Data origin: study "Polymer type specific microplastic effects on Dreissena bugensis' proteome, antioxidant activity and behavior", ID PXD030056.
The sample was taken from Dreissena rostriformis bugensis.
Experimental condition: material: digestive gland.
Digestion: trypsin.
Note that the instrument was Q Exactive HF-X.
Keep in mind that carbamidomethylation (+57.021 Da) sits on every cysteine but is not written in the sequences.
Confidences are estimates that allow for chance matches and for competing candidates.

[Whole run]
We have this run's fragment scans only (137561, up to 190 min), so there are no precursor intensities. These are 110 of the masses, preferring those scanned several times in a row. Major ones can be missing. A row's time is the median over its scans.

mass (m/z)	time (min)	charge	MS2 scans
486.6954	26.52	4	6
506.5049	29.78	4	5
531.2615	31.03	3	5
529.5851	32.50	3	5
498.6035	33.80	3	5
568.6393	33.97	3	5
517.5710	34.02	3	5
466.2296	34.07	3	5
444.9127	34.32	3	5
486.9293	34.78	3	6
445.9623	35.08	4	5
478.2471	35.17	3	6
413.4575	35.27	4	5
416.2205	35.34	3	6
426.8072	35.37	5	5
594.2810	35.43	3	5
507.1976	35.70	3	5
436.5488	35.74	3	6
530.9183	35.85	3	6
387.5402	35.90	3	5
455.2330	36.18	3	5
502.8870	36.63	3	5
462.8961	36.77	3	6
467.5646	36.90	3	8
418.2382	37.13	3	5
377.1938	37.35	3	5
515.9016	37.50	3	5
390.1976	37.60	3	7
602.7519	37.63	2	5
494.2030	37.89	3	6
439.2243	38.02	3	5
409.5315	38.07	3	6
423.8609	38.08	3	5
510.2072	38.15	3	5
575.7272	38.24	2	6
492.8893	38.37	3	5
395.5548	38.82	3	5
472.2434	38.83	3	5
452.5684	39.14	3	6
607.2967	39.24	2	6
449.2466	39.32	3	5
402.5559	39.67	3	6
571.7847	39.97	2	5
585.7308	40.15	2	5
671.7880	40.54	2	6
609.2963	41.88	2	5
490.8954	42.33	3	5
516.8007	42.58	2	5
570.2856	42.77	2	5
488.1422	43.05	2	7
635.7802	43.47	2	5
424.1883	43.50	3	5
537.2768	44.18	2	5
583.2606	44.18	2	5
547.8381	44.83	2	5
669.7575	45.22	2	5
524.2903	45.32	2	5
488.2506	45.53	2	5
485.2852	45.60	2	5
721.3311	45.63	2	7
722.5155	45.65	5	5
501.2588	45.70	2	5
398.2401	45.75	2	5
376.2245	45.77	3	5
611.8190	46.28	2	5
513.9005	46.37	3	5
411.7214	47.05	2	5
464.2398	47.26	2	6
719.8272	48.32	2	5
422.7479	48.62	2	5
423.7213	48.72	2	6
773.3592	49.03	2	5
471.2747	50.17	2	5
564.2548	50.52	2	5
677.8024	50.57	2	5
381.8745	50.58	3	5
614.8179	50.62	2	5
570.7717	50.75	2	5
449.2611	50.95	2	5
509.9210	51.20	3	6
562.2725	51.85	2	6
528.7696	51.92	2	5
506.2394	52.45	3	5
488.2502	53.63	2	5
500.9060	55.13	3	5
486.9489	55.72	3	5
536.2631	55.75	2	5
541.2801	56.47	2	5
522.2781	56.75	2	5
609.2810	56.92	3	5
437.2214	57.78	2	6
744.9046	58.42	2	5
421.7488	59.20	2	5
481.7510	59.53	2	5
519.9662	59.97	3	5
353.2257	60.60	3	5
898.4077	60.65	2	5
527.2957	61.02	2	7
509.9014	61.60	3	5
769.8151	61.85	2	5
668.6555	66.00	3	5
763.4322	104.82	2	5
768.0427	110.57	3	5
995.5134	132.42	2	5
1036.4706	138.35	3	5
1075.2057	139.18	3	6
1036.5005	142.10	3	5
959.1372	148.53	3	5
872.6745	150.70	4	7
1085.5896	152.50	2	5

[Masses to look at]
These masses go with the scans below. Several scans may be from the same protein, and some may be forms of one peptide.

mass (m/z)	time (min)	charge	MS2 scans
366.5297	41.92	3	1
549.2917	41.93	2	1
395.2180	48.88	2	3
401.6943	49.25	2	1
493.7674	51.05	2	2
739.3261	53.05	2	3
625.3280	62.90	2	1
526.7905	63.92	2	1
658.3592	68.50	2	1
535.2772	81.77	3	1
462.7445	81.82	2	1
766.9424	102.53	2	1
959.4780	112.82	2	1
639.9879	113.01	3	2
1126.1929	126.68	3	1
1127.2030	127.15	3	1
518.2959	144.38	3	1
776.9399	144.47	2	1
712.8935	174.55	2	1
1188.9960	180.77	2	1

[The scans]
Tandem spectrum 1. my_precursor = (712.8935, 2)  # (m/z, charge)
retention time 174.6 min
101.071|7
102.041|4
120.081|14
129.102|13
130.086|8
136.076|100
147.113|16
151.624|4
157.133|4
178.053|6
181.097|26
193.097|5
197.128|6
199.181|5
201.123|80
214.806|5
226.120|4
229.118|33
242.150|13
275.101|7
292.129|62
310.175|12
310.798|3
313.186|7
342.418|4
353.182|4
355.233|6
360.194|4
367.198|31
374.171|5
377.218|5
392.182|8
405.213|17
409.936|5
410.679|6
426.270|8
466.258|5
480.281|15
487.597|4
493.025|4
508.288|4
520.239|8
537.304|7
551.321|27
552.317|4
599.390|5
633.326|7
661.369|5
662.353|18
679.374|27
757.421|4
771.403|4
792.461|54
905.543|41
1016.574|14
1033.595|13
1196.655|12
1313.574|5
Peak identities: 147.113 [y1], 310.175 [y2], 367.198 [y3], 480.281 [y4], 551.321 [y5], 679.374 [y6], 792.461 [y7], 905.543 [y8], 1033.595 [y9], 1196.655 [y10], 229.118 [b2], 392.182 [b3], 520.239 [b4], 633.326 [b5], 129.102 [y1-H2O], 130.086 [y1-NH3], 662.353 [y6-NH3], 1016.574 [y9-NH3], 374.171 [b3-H2O], 201.123 [a2], 242.150 [internal QL], 292.129 [internal YQ], 313.186 [internal IQA], 355.233 [internal QLI], 405.213 [internal IYQ], 426.270 [internal LIQA], 101.071 [imm Q], 136.076 [imm Y]
Peptide matches:
1. DIYQLIQALGYK, 99%
Protein: AB hydrolase-1 domain-containing protein (DPMN_107648, A0A9D4K7C2, Dreissena polymorpha)

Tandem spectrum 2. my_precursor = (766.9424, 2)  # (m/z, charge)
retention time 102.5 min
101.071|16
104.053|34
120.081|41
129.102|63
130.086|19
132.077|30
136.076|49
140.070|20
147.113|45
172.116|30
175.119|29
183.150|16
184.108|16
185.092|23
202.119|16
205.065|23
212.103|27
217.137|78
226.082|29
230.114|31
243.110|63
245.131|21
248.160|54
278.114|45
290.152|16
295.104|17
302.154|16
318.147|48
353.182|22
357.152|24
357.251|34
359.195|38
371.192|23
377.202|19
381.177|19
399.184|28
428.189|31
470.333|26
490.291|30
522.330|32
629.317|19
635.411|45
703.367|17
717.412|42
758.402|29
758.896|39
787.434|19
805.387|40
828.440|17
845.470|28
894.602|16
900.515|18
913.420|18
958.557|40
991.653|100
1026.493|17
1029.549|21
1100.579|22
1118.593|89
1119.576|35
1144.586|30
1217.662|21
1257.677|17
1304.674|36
Peak identities: 147.113 [y1], 357.251 [y3], 470.333 [y4], 894.602 [y8], 991.653 [y9], 243.110 [b2], 357.152 [b3], 428.189 [b4], 129.102 [y1-H2O], 130.086 [y1-NH3], 226.082 [b2-NH3], 101.071 [imm Q]
Peptide matches:
1. NQNANPPTLILPLK, 99%
Protein: Mannosyl-oligosaccharide glucosidase (DPMN_165319, A0A9D4EWX5, Dreissena polymorpha)

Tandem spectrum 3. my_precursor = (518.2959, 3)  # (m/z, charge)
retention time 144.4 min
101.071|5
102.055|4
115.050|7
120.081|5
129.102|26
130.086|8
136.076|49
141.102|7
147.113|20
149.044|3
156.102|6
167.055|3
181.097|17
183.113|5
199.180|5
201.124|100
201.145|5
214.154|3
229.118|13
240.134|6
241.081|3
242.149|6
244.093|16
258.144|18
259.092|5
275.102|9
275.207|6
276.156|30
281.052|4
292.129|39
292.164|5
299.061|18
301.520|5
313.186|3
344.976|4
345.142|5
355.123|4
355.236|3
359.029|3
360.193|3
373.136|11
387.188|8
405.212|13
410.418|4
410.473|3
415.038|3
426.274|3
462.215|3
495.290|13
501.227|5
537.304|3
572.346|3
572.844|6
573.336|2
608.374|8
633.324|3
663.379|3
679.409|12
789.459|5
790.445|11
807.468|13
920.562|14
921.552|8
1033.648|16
Compared with scan 1, the neutral mass is about 128.09 Da heavier. Shared peaks include that scan's b2, b5 and y1. Shifted by that mass: that scan's y3 to 495.290 (y4 here), y4 to 608.374 (y5 here), y5 to 679.409 (y6 here), y6 to 807.468 (y7 here), y7 to 920.562 (y8 here).
Peak identities: 147.113 [y1], 275.207 [y2], 495.290 [y4], 608.374 [y5], 679.409 [y6], 807.468 [y7], 920.562 [y8], 1033.648 [y9], 229.118 [b2], 633.324 [b5], 129.102 [y1-H2O], 130.086 [y1-NH3], 790.445 [y7-NH3], 572.844 [y10-NH3++], 201.124 [a2], 214.154 [internal QL-CO], 242.149 [internal QL], 292.129 [internal YQ], 292.164 [internal YK], 313.186 [internal IQA], 355.236 [internal QLI], 405.212 [internal IYQ], 426.274 [internal LIQA], 101.071 [imm Q], 136.076 [imm Y]
Peptide matches:
1. DIYQLIQALGYKK, 99%
Protein: AB hydrolase-1 domain-containing protein (DPMN_107648, A0A9D4K7C2, Dreissena polymorpha)

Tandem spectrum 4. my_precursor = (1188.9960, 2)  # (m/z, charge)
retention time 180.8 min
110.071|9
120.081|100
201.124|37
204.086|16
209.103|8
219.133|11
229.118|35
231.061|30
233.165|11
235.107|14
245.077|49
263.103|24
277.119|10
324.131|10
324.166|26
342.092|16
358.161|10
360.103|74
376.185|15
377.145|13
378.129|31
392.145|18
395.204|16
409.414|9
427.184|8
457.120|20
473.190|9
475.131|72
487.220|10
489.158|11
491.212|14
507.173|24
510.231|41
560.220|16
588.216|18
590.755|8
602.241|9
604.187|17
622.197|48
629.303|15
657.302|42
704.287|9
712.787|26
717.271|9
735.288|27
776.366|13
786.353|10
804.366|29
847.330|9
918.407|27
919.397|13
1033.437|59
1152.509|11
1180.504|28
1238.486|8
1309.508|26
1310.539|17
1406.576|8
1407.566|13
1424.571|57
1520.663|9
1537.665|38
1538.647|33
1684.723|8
Peak identities: 219.133 [y2], 324.166 [b3], 395.204 [b4], 510.231 [b5], 657.302 [b6], 804.366 [b7], 918.407 [b8], 1033.437 [b9], 1180.504 [b10], 590.755 [b10++], 1424.571 [b12], 712.787 [b12++], 1537.665 [b13], 1684.723 [b14], 201.124 [y2-H2O], 560.220 [y5-H2O], 786.353 [b7-H2O], 629.303 [a6], 776.366 [a7], 1152.509 [a10], 209.103 [internal HA], 229.118 [internal DL], 231.061 [internal DD], 235.107 [internal DF-CO], 245.077 [internal ED], 263.103 [internal DF], 277.119 [internal FE], 324.131 [internal HAD], 342.092 [internal DDE-H2O], 358.161 [internal EDL], 360.103 [internal DDE], 376.185 [internal DLF], 377.145 [internal FND], 378.129 [internal FDD], 392.145 [internal DFE], 473.190 [internal DEDL], 475.131 [internal DDED], 491.212 [internal DLFD], 507.173 [internal DFED], 110.071 [imm H], 120.081 [imm F]
Peptide matches:
1. SVHADFFNDFEDLFDDEDLS, 99%
Protein: COP9 signalosome complex subunit 9 (DPMN_136142, A0A9D4G272, Dreissena polymorpha)

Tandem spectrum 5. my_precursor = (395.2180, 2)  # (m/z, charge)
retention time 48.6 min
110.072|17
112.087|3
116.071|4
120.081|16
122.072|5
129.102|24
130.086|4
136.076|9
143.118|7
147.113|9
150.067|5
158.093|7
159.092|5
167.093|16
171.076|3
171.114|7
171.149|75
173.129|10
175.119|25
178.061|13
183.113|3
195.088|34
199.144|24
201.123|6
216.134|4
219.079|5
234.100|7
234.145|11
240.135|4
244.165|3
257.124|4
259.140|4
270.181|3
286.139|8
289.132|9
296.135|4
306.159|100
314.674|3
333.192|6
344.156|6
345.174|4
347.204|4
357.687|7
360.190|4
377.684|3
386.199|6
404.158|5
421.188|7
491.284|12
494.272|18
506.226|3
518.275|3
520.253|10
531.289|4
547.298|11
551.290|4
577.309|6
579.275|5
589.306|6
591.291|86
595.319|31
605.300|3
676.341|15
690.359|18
Peak identities: 175.119 [y1], 306.159 [y2], 421.188 [y3], 520.253 [y4], 591.291 [y5], 690.359 [y6], 199.144 [b2], 270.181 [b3], 158.093 [y1-NH3], 289.132 [y2-NH3], 404.158 [y3-NH3], 171.149 [a2], 143.118 [internal VA-CO], 171.114 [internal VA], 286.139 [internal AVD], 112.087 [imm R-NH3]
Peptide matches:
1. VVAVDMR, 90%
Protein: AB hydrolase-1 domain-containing protein (DPMN_107648, A0A9D4K7C2, Dreissena polymorpha)

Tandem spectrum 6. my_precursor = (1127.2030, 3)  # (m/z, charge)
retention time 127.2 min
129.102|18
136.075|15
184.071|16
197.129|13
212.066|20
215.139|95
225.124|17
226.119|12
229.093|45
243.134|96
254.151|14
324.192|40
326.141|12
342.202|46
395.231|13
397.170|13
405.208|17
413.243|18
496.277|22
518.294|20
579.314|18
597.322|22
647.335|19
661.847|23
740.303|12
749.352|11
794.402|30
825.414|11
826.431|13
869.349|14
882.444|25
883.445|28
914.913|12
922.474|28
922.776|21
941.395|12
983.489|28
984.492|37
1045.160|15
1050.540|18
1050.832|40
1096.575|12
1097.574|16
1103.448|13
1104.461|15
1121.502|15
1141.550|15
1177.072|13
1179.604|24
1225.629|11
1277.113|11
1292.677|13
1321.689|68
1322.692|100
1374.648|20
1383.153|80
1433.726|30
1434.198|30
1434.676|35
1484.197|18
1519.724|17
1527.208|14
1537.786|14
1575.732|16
Peak identities: 825.414 [y6], 882.444 [y7], 983.489 [y8], 1096.575 [y9], 1321.689 [y12], 1434.198 [y25++], 229.093 [b2], 326.141 [b3], 1519.724 [y14-NH3], 212.066 [b2-NH3], 136.075 [imm Y], 883.445 [y7 isotope], 984.492 [y8 isotope], 1097.574 [y9 isotope], 1322.692 [y12 isotope]
Peptide matches:
1. NNPPSDDEVEAYKYAFSQPGALTGPINYYR isolated at M+3, 90%
Protein: AB hydrolase-1 domain-containing protein (DPMN_107648, A0A9D4K7C2, Dreissena polymorpha)

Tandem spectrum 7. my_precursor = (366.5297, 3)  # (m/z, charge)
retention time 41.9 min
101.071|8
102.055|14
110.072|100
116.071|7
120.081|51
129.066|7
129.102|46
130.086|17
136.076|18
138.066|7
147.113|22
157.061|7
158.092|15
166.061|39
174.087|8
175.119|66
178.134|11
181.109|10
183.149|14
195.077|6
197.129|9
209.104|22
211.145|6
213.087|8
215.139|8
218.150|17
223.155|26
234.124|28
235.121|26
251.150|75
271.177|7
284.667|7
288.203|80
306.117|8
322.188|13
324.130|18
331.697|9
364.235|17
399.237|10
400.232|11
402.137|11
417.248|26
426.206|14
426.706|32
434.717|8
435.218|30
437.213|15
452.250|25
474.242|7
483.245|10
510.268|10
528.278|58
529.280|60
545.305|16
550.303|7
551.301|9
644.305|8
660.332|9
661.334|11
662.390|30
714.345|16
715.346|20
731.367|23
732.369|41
Peak identities: 147.113 [y1], 218.150 [y2], 452.250 [y4], 662.390 [y6], 331.697 [y6++], 129.102 [y1-H2O], 130.086 [y1-NH3], 715.346 [b7-H2O], 174.087 [a2], 110.072 [imm H], 120.081 [imm F]
Peptide matches:
1. NSPHPISFAK, 85%
Protein: AB hydrolase-1 domain-containing protein (DPMN_107648, A0A9D4K7C2, Dreissena polymorpha)

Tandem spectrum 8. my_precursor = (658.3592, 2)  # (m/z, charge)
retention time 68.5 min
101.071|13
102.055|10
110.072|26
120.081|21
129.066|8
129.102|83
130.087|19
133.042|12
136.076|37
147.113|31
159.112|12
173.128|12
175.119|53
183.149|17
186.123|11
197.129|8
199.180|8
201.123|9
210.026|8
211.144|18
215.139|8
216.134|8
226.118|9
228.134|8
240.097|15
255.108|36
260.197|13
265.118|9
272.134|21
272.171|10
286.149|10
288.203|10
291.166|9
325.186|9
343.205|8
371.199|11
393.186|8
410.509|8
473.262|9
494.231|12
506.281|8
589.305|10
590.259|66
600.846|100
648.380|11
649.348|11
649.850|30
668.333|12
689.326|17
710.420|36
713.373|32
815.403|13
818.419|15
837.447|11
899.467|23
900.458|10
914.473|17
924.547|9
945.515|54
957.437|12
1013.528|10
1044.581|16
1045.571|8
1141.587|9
Peak identities: 175.119 [y1], 648.380 [y5], 945.515 [y8], 473.262 [y8++], 1044.581 [y9], 600.846 [y10++], 272.134 [b2], 371.199 [b3], 668.333 [b6], 815.403 [b7], 914.473 [b8], 1013.528 [b9], 1141.587 [b10], 286.149 [y2-NH3], 255.108 [b2-NH3], 343.205 [a3], 649.348 [precursor-H2O++], 649.850 [precursor-NH3++], 101.071 [imm Q], 102.055 [imm E], 120.081 [imm F]
Peptide matches:
1. DRVPAEFVVQR, 99%
Protein: Mannosyl-oligosaccharide glucosidase (DPMN_165319, A0A9D4EWX5, Dreissena polymorpha)

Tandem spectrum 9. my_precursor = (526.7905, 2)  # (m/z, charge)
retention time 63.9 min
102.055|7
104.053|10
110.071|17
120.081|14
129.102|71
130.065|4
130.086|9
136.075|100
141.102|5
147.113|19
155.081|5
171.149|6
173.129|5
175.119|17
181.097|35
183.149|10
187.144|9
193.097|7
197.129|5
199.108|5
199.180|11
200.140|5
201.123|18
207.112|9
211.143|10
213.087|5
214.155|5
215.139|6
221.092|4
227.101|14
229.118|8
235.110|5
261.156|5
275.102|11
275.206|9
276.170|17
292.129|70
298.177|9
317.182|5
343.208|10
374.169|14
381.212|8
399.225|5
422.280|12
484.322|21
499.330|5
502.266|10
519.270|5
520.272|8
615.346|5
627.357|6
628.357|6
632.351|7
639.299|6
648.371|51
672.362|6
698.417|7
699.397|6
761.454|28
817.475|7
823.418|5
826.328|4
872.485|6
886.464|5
Peak identities: 147.113 [y1], 275.206 [y2], 422.280 [y3], 648.371 [y5], 761.454 [y6], 292.129 [b2], 502.266 [b4], 129.102 [y1-H2O], 130.086 [y1-NH3], 872.485 [y7-NH3], 275.102 [b2-NH3], 183.149 [internal IP-CO], 199.108 [internal PE-CO], 211.143 [internal IP], 227.101 [internal PE], 276.170 [internal FK], 374.169 [internal PEF], 102.055 [imm E], 120.081 [imm F], 136.075 [imm Y]
Peptide matches:
1. YQIPEFKK, 95%
Protein: AB hydrolase-1 domain-containing protein (DPMN_107648, A0A9D4K7C2, Dreissena polymorpha)

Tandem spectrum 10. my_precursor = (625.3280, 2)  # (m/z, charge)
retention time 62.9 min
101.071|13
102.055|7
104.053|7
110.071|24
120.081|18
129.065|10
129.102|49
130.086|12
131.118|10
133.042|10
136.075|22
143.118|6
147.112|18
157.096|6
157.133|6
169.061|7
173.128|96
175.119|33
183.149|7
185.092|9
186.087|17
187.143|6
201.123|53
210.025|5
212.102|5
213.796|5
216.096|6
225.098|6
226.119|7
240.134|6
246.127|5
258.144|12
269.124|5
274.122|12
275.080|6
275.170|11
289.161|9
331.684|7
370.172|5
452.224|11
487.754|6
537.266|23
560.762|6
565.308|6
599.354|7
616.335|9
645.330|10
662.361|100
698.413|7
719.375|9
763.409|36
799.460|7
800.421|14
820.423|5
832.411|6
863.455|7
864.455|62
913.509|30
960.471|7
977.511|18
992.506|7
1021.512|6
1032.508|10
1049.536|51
Peak identities: 175.119 [y1], 289.161 [y2], 452.224 [y3], 565.308 [y4], 662.361 [y5], 331.684 [y5++], 763.409 [y6], 864.455 [y7], 992.506 [y8], 1049.536 [y9], 201.123 [b2], 258.144 [b3], 645.330 [y5-NH3], 487.754 [y8-H2O++], 1032.508 [y9-NH3], 240.134 [b3-H2O], 173.128 [a2], 186.087 [internal GQ], 101.071 [imm Q], 136.075 [imm Y]
Peptide matches:
1. SLGQTTPLYNR, 99%
Protein: Mannosyl-oligosaccharide glucosidase (DPMN_165319, A0A9D4EWX5, Dreissena polymorpha)

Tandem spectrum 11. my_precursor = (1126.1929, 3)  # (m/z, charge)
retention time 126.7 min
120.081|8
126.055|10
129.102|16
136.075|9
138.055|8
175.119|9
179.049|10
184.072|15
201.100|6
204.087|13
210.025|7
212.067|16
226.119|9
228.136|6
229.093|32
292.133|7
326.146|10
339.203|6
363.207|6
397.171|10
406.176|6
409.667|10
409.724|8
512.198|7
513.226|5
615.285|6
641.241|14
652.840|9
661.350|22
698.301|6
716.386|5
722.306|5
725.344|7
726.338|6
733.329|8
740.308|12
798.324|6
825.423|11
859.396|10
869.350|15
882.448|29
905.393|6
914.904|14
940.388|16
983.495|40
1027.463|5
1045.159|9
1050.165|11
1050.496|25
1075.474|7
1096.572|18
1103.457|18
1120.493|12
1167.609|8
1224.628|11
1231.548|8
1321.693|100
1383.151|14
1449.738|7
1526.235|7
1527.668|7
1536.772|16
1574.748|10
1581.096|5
Peak identities: 175.119 [y1], 615.285 [y4], 825.423 [y6], 882.448 [y7], 983.495 [y8], 1096.572 [y9], 1167.609 [y10], 1224.628 [y11], 1321.693 [y12], 661.350 [y12++], 1449.738 [y13], 1536.772 [y14], 1526.235 [y27++], 1574.748 [y28++], 1050.165 [y28+++], 229.093 [b2], 326.146 [b3], 652.840 [y12-NH3++], 716.386 [y13-H2O++], 212.067 [b2-NH3], 406.176 [b4-NH3], 201.100 [a2], 226.119 [internal QP], 228.136 [internal IN], 339.203 [internal PGAL], 397.171 [internal PPSD], 512.198 [internal PPSDD], 641.241 [internal PPSDDE], 120.081 [imm F], 136.075 [imm Y], 1050.496 [y28+++ isotope]
Peptide matches:
1. NNPPSDDEVEAYKYAFSQPGALTGPINYYR, 90%
Protein: AB hydrolase-1 domain-containing protein (DPMN_107648, A0A9D4K7C2, Dreissena polymorpha)

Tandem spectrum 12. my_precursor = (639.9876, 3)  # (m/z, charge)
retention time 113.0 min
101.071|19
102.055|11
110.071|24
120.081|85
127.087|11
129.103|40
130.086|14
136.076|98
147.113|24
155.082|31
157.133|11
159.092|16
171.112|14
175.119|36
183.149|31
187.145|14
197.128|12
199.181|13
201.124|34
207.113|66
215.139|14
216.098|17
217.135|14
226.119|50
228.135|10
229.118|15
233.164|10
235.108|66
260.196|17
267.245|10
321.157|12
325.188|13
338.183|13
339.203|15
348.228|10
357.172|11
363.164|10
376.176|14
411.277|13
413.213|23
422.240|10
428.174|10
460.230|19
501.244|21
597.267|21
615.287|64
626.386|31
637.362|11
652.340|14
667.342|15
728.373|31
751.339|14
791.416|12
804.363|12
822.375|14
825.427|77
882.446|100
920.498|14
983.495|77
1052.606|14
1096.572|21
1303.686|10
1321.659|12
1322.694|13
Compared with scan 11, this peptide measures about 1458.62 Da lighter. Recurring here: scan 11's y1, y4, y6, y7, y8 and y9.
Peak identities: 175.119 [y1], 338.183 [y2], 501.244 [y3], 615.287 [y4], 728.373 [y5], 825.427 [y6], 413.213 [y6++], 882.446 [y7], 983.495 [y8], 1096.572 [y9], 235.108 [b2], 597.267 [b5], 751.339 [b7], 822.375 [b8], 1303.686 [b13], 321.157 [y2-NH3], 652.340 [y12-H2O++], 804.363 [b8-H2O], 207.113 [a2], 127.087 [internal PG-CO], 155.082 [internal PG], 187.145 [internal LT-CO], 197.128 [internal LT-H2O], 215.139 [internal LT], 216.098 [internal SQ], 226.119 [internal QP], 228.135 [internal IN], 325.188 [internal PIN], 339.203 [internal PGAL], 363.164 [internal FSQ], 101.071 [imm Q], 120.081 [imm F], 136.076 [imm Y]
Peptide matches:
1. YAFSQPGALTGPINYYR, 99%
Protein: AB hydrolase-1 domain-containing protein (DPMN_107648, A0A9D4K7C2, Dreissena polymorpha)

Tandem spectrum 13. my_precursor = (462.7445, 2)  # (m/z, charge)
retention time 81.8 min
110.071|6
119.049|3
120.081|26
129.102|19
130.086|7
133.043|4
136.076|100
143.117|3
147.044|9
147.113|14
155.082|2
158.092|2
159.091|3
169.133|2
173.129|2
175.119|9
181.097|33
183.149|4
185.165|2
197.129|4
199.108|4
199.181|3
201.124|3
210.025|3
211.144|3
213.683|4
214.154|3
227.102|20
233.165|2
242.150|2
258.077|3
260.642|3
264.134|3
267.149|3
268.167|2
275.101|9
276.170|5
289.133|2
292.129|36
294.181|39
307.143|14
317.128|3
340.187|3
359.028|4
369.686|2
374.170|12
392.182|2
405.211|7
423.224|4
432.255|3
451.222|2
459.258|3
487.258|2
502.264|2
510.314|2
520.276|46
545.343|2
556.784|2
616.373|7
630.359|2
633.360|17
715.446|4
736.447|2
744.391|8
Relative to scan 9, this peptide measures about 128.09 Da lighter. The peaks in common include scan 9's b2, b4 and y1. Moved by the same mass: scan 9's y3 to 294.181 (y2 here), y5 to 520.276 (y4 here), y6 to 633.360 (y5 here).
Peak identities: 147.113 [y1], 294.181 [y2], 423.224 [y3], 520.276 [y4], 260.642 [y4++], 633.360 [y5], 292.129 [b2], 405.211 [b3], 502.264 [b4], 129.102 [y1-H2O], 130.086 [y1-NH3], 276.170 [y2-H2O], 744.391 [y6-NH3], 275.101 [b2-NH3], 264.134 [a2], 183.149 [internal IP-CO], 199.108 [internal PE-CO], 211.144 [internal IP], 214.154 [internal QI-CO], 227.102 [internal PE], 242.150 [internal QI], 340.187 [internal IPE], 374.170 [internal PEF], 487.258 [internal IPEF], 120.081 [imm F], 136.076 [imm Y]
Peptide matches:
1. YQIPEFK, 99%
Protein: AB hydrolase-1 domain-containing protein (DPMN_107648, A0A9D4K7C2, Dreissena polymorpha)

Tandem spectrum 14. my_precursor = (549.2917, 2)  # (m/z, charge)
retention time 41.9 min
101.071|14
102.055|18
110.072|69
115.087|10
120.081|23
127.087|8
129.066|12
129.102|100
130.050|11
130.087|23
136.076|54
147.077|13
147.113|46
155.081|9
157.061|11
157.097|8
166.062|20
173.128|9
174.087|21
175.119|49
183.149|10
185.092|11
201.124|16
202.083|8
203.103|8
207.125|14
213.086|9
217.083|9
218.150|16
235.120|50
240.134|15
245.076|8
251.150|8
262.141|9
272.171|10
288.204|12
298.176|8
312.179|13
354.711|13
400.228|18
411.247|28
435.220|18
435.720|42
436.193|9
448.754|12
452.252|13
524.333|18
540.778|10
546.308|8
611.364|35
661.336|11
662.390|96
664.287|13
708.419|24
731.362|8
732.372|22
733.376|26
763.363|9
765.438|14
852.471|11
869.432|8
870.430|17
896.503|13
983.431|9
The same neutral mass as scan 7, in a different charge state and at about the same time. The peaks in common include that scan's y1, y2, y4 and y6.
Peak identities: 147.113 [y1], 218.150 [y2], 452.252 [y4], 662.390 [y6], 400.228 [y7++], 896.503 [y8], 448.754 [y8++], 202.083 [b2], 436.193 [b4], 129.102 [y1-H2O], 130.087 [y1-NH3], 201.124 [y2-NH3], 174.087 [a2], 540.778 [precursor-NH3++], 298.176 [internal PIS], 110.072 [imm H], 120.081 [imm F]
Peptide matches:
1. NSPHPISFAK, 99%
Protein: AB hydrolase-1 domain-containing protein (DPMN_107648, A0A9D4K7C2, Dreissena polymorpha)

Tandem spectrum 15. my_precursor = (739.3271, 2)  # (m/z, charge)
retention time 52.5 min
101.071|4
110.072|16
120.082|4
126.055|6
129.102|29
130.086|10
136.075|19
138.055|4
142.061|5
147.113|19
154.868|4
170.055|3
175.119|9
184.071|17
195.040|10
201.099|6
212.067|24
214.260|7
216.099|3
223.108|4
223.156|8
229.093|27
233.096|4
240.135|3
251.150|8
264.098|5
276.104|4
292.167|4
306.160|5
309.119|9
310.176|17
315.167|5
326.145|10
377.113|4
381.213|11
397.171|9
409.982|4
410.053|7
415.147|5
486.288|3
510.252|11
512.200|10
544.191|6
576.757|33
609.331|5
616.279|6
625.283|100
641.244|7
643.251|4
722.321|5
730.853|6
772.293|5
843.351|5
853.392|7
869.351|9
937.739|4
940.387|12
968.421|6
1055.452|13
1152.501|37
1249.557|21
Compared with scan 11, this peptide measures about 1898.92 Da lighter. The peaks in common include that scan's b2 and b3. Shifted by that mass, divided by the ion's charge: that scan's y28++ to 625.283 (y11++ here).
Peak identities: 147.113 [y1], 310.176 [y2], 381.213 [y3], 510.252 [y4], 853.392 [y7], 968.421 [y8], 1055.452 [y9], 1152.501 [y10], 576.757 [y10++], 1249.557 [y11], 625.283 [y11++], 229.093 [b2], 326.145 [b3], 129.102 [y1-H2O], 130.086 [y1-NH3], 292.167 [y2-H2O], 616.279 [y11-H2O++], 212.067 [b2-NH3], 309.119 [b3-NH3], 201.099 [a2], 397.171 [internal PPSD], 415.147 [internal PSDD], 512.200 [internal PPSDD], 544.191 [internal PSDDE], 641.244 [internal PPSDDE], 136.075 [imm Y]
Peptide matches:
1. NNPPSDDEVEAYK, 99%
Protein: AB hydrolase-1 domain-containing protein (DPMN_107648, A0A9D4K7C2, Dreissena polymorpha)

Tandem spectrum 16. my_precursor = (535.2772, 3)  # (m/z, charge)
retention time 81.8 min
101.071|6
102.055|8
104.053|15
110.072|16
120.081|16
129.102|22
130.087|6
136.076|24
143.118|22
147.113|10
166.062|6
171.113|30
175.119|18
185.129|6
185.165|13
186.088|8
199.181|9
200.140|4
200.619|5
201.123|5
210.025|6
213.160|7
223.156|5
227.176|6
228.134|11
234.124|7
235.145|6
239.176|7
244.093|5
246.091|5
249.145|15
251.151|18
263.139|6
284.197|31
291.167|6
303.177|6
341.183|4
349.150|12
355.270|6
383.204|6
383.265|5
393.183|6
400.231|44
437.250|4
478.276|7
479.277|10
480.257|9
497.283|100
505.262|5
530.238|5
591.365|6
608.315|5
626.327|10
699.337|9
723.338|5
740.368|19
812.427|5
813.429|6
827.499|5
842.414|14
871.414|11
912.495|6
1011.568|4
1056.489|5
Peak identities: no assignments
Peptide matches: not identified
Some peaks fit a peptide that may have been co-isolated: VALVYGQMNEPPGAR/3 at m/z 534.61, with 171.113 [b2], 175.119 [y1], 284.197 [b3], 303.177 [y3], 383.265 [b4], 400.231 [y4], 497.283 [y5], 626.327 [y6], 740.368 [y7], 871.414 [y8], 1056.489 [y10]

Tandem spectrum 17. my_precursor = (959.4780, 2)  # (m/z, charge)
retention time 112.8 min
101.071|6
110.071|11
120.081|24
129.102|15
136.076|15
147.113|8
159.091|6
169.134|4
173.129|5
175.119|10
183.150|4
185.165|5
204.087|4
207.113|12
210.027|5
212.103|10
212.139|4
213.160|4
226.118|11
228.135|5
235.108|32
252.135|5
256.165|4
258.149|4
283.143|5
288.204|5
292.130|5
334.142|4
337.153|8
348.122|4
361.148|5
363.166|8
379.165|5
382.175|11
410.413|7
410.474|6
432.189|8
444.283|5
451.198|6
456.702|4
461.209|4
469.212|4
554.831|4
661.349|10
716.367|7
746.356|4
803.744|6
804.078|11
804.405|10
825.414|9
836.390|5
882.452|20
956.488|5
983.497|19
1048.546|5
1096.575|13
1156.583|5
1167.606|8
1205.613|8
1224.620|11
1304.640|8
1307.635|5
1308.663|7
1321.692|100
Same neutral mass as scan 12, at another charge and at about the same time. Recurring here: that scan's b2, y1, y6, y7, y8 and y9.
Peak identities: 175.119 [y1], 825.414 [y6], 882.452 [y7], 983.497 [y8], 1096.575 [y9], 1167.606 [y10], 1224.620 [y11], 1321.692 [y12], 661.349 [y12++], 235.108 [b2], 382.175 [b3], 469.212 [b4], 1304.640 [y12-NH3], 716.367 [y13-H2O++], 451.198 [b4-H2O], 207.113 [a2], 226.118 [internal QP], 228.135 [internal IN], 363.166 [internal FSQ], 101.071 [imm Q], 120.081 [imm F], 136.076 [imm Y]
Peptide matches:
1. YAFSQPGALTGPINYYR, 99%
Protein: AB hydrolase-1 domain-containing protein (DPMN_107648, A0A9D4K7C2, Dreissena polymorpha)

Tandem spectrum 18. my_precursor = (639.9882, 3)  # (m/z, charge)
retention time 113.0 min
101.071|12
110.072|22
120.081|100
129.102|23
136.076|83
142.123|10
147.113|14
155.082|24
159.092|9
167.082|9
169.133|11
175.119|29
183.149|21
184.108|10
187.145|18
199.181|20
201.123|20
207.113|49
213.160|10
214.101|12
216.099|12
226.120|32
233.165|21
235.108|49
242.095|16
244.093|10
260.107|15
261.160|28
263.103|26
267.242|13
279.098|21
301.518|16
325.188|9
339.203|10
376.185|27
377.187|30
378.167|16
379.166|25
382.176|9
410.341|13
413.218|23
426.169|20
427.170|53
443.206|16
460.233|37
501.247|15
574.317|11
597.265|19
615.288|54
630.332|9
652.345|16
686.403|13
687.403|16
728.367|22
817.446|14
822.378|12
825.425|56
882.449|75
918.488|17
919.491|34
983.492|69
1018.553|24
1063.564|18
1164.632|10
Same neutral mass as scan 17, at another charge and at about the same time. Recurring here: scan 17's b2, b3, y1, y6, y7 and y8.
Peak identities: 175.119 [y1], 501.247 [y3], 615.288 [y4], 728.367 [y5], 825.425 [y6], 413.218 [y6++], 882.449 [y7], 983.492 [y8], 235.108 [b2], 382.176 [b3], 597.265 [b5], 822.378 [b8], 652.345 [y12-H2O++], 207.113 [a2], 155.082 [internal PG], 216.099 [internal SQ], 226.120 [internal QP], 325.188 [internal PIN], 339.203 [internal PGAL], 101.071 [imm Q], 120.081 [imm F], 136.076 [imm Y]
Peptide matches:
1. YAFSQPGALTGPINYYR, 99%
Protein: AB hydrolase-1 domain-containing protein (DPMN_107648, A0A9D4K7C2, Dreissena polymorpha)

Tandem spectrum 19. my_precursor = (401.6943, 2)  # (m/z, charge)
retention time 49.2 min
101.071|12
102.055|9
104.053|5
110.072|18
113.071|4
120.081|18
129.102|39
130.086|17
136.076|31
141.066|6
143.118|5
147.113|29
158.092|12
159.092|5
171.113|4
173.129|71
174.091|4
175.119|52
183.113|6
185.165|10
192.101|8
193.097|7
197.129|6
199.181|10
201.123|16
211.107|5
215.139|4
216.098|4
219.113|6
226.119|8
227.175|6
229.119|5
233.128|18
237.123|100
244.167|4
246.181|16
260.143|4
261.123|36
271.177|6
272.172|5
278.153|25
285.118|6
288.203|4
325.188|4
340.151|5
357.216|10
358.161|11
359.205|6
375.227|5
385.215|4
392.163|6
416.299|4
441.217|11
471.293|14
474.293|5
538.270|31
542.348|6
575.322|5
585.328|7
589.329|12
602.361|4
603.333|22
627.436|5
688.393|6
Peak identities: no assignments
Peptide matches: unidentified

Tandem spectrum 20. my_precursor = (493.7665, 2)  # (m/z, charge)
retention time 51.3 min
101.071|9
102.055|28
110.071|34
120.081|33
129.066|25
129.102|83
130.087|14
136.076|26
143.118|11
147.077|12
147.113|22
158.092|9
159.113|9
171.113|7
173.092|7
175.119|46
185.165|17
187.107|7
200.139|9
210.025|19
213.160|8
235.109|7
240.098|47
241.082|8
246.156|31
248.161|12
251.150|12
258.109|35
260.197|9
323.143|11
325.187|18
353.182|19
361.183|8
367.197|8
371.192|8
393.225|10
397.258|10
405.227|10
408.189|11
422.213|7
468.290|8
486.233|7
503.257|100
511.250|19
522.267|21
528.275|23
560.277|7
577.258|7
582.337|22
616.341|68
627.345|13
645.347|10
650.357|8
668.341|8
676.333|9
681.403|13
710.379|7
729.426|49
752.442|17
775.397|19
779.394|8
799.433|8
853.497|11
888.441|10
Peak identities: 175.119 [y1], 246.156 [y2], 503.257 [y5], 616.341 [y6], 729.426 [y7], 258.109 [b2], 371.192 [b3], 158.092 [y1-NH3], 486.233 [y5-NH3], 240.098 [b2-H2O], 241.082 [b2-NH3], 353.182 [b3-H2O], 102.055 [a1], 101.071 [imm Q]
Peptide matches:
1. EQILGAEAR, 99%
Protein: Mannosyl-oligosaccharide glucosidase (DPMN_165319, A0A9D4EWX5, Dreissena polymorpha)

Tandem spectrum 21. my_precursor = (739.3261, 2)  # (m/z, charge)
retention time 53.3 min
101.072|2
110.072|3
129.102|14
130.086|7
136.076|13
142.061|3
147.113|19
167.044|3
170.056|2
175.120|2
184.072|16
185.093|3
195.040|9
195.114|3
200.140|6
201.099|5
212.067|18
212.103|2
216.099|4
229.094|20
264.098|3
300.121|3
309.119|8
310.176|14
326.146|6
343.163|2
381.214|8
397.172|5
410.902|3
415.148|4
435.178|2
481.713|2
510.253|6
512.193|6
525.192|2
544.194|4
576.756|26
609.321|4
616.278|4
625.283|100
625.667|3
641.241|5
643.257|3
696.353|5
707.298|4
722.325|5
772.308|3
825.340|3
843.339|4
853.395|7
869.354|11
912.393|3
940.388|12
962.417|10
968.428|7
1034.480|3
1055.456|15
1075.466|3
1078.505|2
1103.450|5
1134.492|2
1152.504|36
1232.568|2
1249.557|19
The same precursor as scan 15. Recurring here: scan 15's y4, y7, y8, y9, y10, y10++, y11 and y11++.
Peak identities: 147.113 [y1], 310.176 [y2], 381.214 [y3], 510.253 [y4], 609.321 [y5], 853.395 [y7], 968.428 [y8], 1055.456 [y9], 1152.504 [y10], 576.756 [y10++], 1249.557 [y11], 625.283 [y11++], 229.094 [b2], 326.146 [b3], 129.102 [y1-H2O], 130.086 [y1-NH3], 1134.492 [y10-H2O], 616.278 [y11-H2O++], 212.067 [b2-NH3], 309.119 [b3-NH3], 201.099 [a2], 185.093 [internal PS], 195.114 [internal PP], 212.103 [internal NP], 300.121 [internal PSD], 397.172 [internal PPSD], 415.148 [internal PSDD], 641.241 [internal PPSDDE], 643.257 [internal PSDDEV], 136.076 [imm Y]
Peptide matches:
1. NNPPSDDEVEAYK, 99%
Protein: AB hydrolase-1 domain-containing protein (DPMN_107648, A0A9D4K7C2, Dreissena polymorpha)

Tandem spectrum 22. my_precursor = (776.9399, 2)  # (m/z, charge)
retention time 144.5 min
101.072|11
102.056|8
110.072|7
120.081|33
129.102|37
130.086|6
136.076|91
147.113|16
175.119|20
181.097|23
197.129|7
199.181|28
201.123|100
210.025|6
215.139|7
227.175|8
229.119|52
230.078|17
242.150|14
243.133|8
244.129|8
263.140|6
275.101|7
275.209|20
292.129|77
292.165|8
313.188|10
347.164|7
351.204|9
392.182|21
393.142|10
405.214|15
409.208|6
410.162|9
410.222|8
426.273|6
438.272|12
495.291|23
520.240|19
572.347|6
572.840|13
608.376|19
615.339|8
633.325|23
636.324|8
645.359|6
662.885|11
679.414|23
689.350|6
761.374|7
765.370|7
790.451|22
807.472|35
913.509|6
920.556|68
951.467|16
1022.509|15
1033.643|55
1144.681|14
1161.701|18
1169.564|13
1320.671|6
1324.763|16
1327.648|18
The same neutral mass as scan 3, in a different charge state and at about the same time. Shared peaks include scan 3's y1, y2, y4, y5, y6, y7, y8 and y9.
Peak identities: 147.113 [y1], 275.209 [y2], 438.272 [y3], 495.291 [y4], 608.376 [y5], 679.414 [y6], 807.472 [y7], 920.556 [y8], 1033.643 [y9], 1161.701 [y10], 1324.763 [y11], 662.885 [y11++], 229.119 [b2], 392.182 [b3], 520.240 [b4], 633.325 [b5], 129.102 [y1-H2O], 130.086 [y1-NH3], 790.451 [y7-NH3], 1144.681 [y10-NH3], 572.840 [y10-NH3++], 201.123 [a2], 199.181 [internal LI-CO], 227.175 [internal LI], 242.150 [internal QL], 292.129 [internal YQ], 292.165 [internal YK], 313.188 [internal IQA], 405.214 [internal IYQ], 426.273 [internal LIQA], 101.072 [imm Q], 136.076 [imm Y]
Peptide matches:
1. DIYQLIQALGYKK, 99%
Protein: AB hydrolase-1 domain-containing protein (DPMN_107648, A0A9D4K7C2, Dreissena polymorpha)

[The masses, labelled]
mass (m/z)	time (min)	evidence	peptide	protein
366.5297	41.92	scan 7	NSPHPISFAK	AB hydrolase-1 domain-containing protein (A0A9D4K7C2)
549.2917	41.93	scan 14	NSPHPISFAK	AB hydrolase-1 domain-containing protein (A0A9D4K7C2)
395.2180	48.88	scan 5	VVAVDMR	AB hydrolase-1 domain-containing protein (A0A9D4K7C2)
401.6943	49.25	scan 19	unlabelled	-
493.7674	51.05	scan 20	EQILGAEAR	Mannosyl-oligosaccharide glucosidase (A0A9D4EWX5)
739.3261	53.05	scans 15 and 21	NNPPSDDEVEAYK	AB hydrolase-1 domain-containing protein (A0A9D4K7C2)
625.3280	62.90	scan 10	SLGQTTPLYNR	Mannosyl-oligosaccharide glucosidase (A0A9D4EWX5)
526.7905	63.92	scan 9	YQIPEFKK	AB hydrolase-1 domain-containing protein (A0A9D4K7C2)
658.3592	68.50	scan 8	DRVPAEFVVQR	Mannosyl-oligosaccharide glucosidase (A0A9D4EWX5)
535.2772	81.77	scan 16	unlabelled	-
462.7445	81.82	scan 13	YQIPEFK	AB hydrolase-1 domain-containing protein (A0A9D4K7C2)
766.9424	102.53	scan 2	NQNANPPTLILPLK	Mannosyl-oligosaccharide glucosidase (A0A9D4EWX5)
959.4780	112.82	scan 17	YAFSQPGALTGPINYYR	AB hydrolase-1 domain-containing protein (A0A9D4K7C2)
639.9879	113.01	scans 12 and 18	YAFSQPGALTGPINYYR	AB hydrolase-1 domain-containing protein (A0A9D4K7C2)
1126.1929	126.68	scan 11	NNPPSDDEVEAYKYAFSQPGALTGPINYYR	AB hydrolase-1 domain-containing protein (A0A9D4K7C2)
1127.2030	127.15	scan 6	NNPPSDDEVEAYKYAFSQPGALTGPINYYR isolated at M+3	AB hydrolase-1 domain-containing protein (A0A9D4K7C2)
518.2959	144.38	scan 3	DIYQLIQALGYKK	AB hydrolase-1 domain-containing protein (A0A9D4K7C2)
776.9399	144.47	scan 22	DIYQLIQALGYKK	AB hydrolase-1 domain-containing protein (A0A9D4K7C2)
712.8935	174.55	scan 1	DIYQLIQALGYK	AB hydrolase-1 domain-containing protein (A0A9D4K7C2)
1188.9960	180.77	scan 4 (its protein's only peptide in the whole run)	SVHADFFNDFEDLFDDEDLS	COP9 signalosome complex subunit 9 (A0A9D4G272) (rests on one peptide)

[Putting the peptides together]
- Scans 1, 3, 5, 6, 7, 9, 11, 12, 13, 14, 15, 17, 18, 21 and 22: 9 peptides of AB hydrolase-1 domain-containing protein (DPMN_107648, A0A9D4K7C2, Dreissena polymorpha). These scans cover residues 51-58, 62-68, 90-102, 133-142 and 187-216 of its 292 residues.
- Scans 2, 8, 10 and 20: 4 peptides of Mannosyl-oligosaccharide glucosidase (DPMN_165319, A0A9D4EWX5, Dreissena polymorpha). These scans cover residues 453-486 and 703-713 of its 811 residues.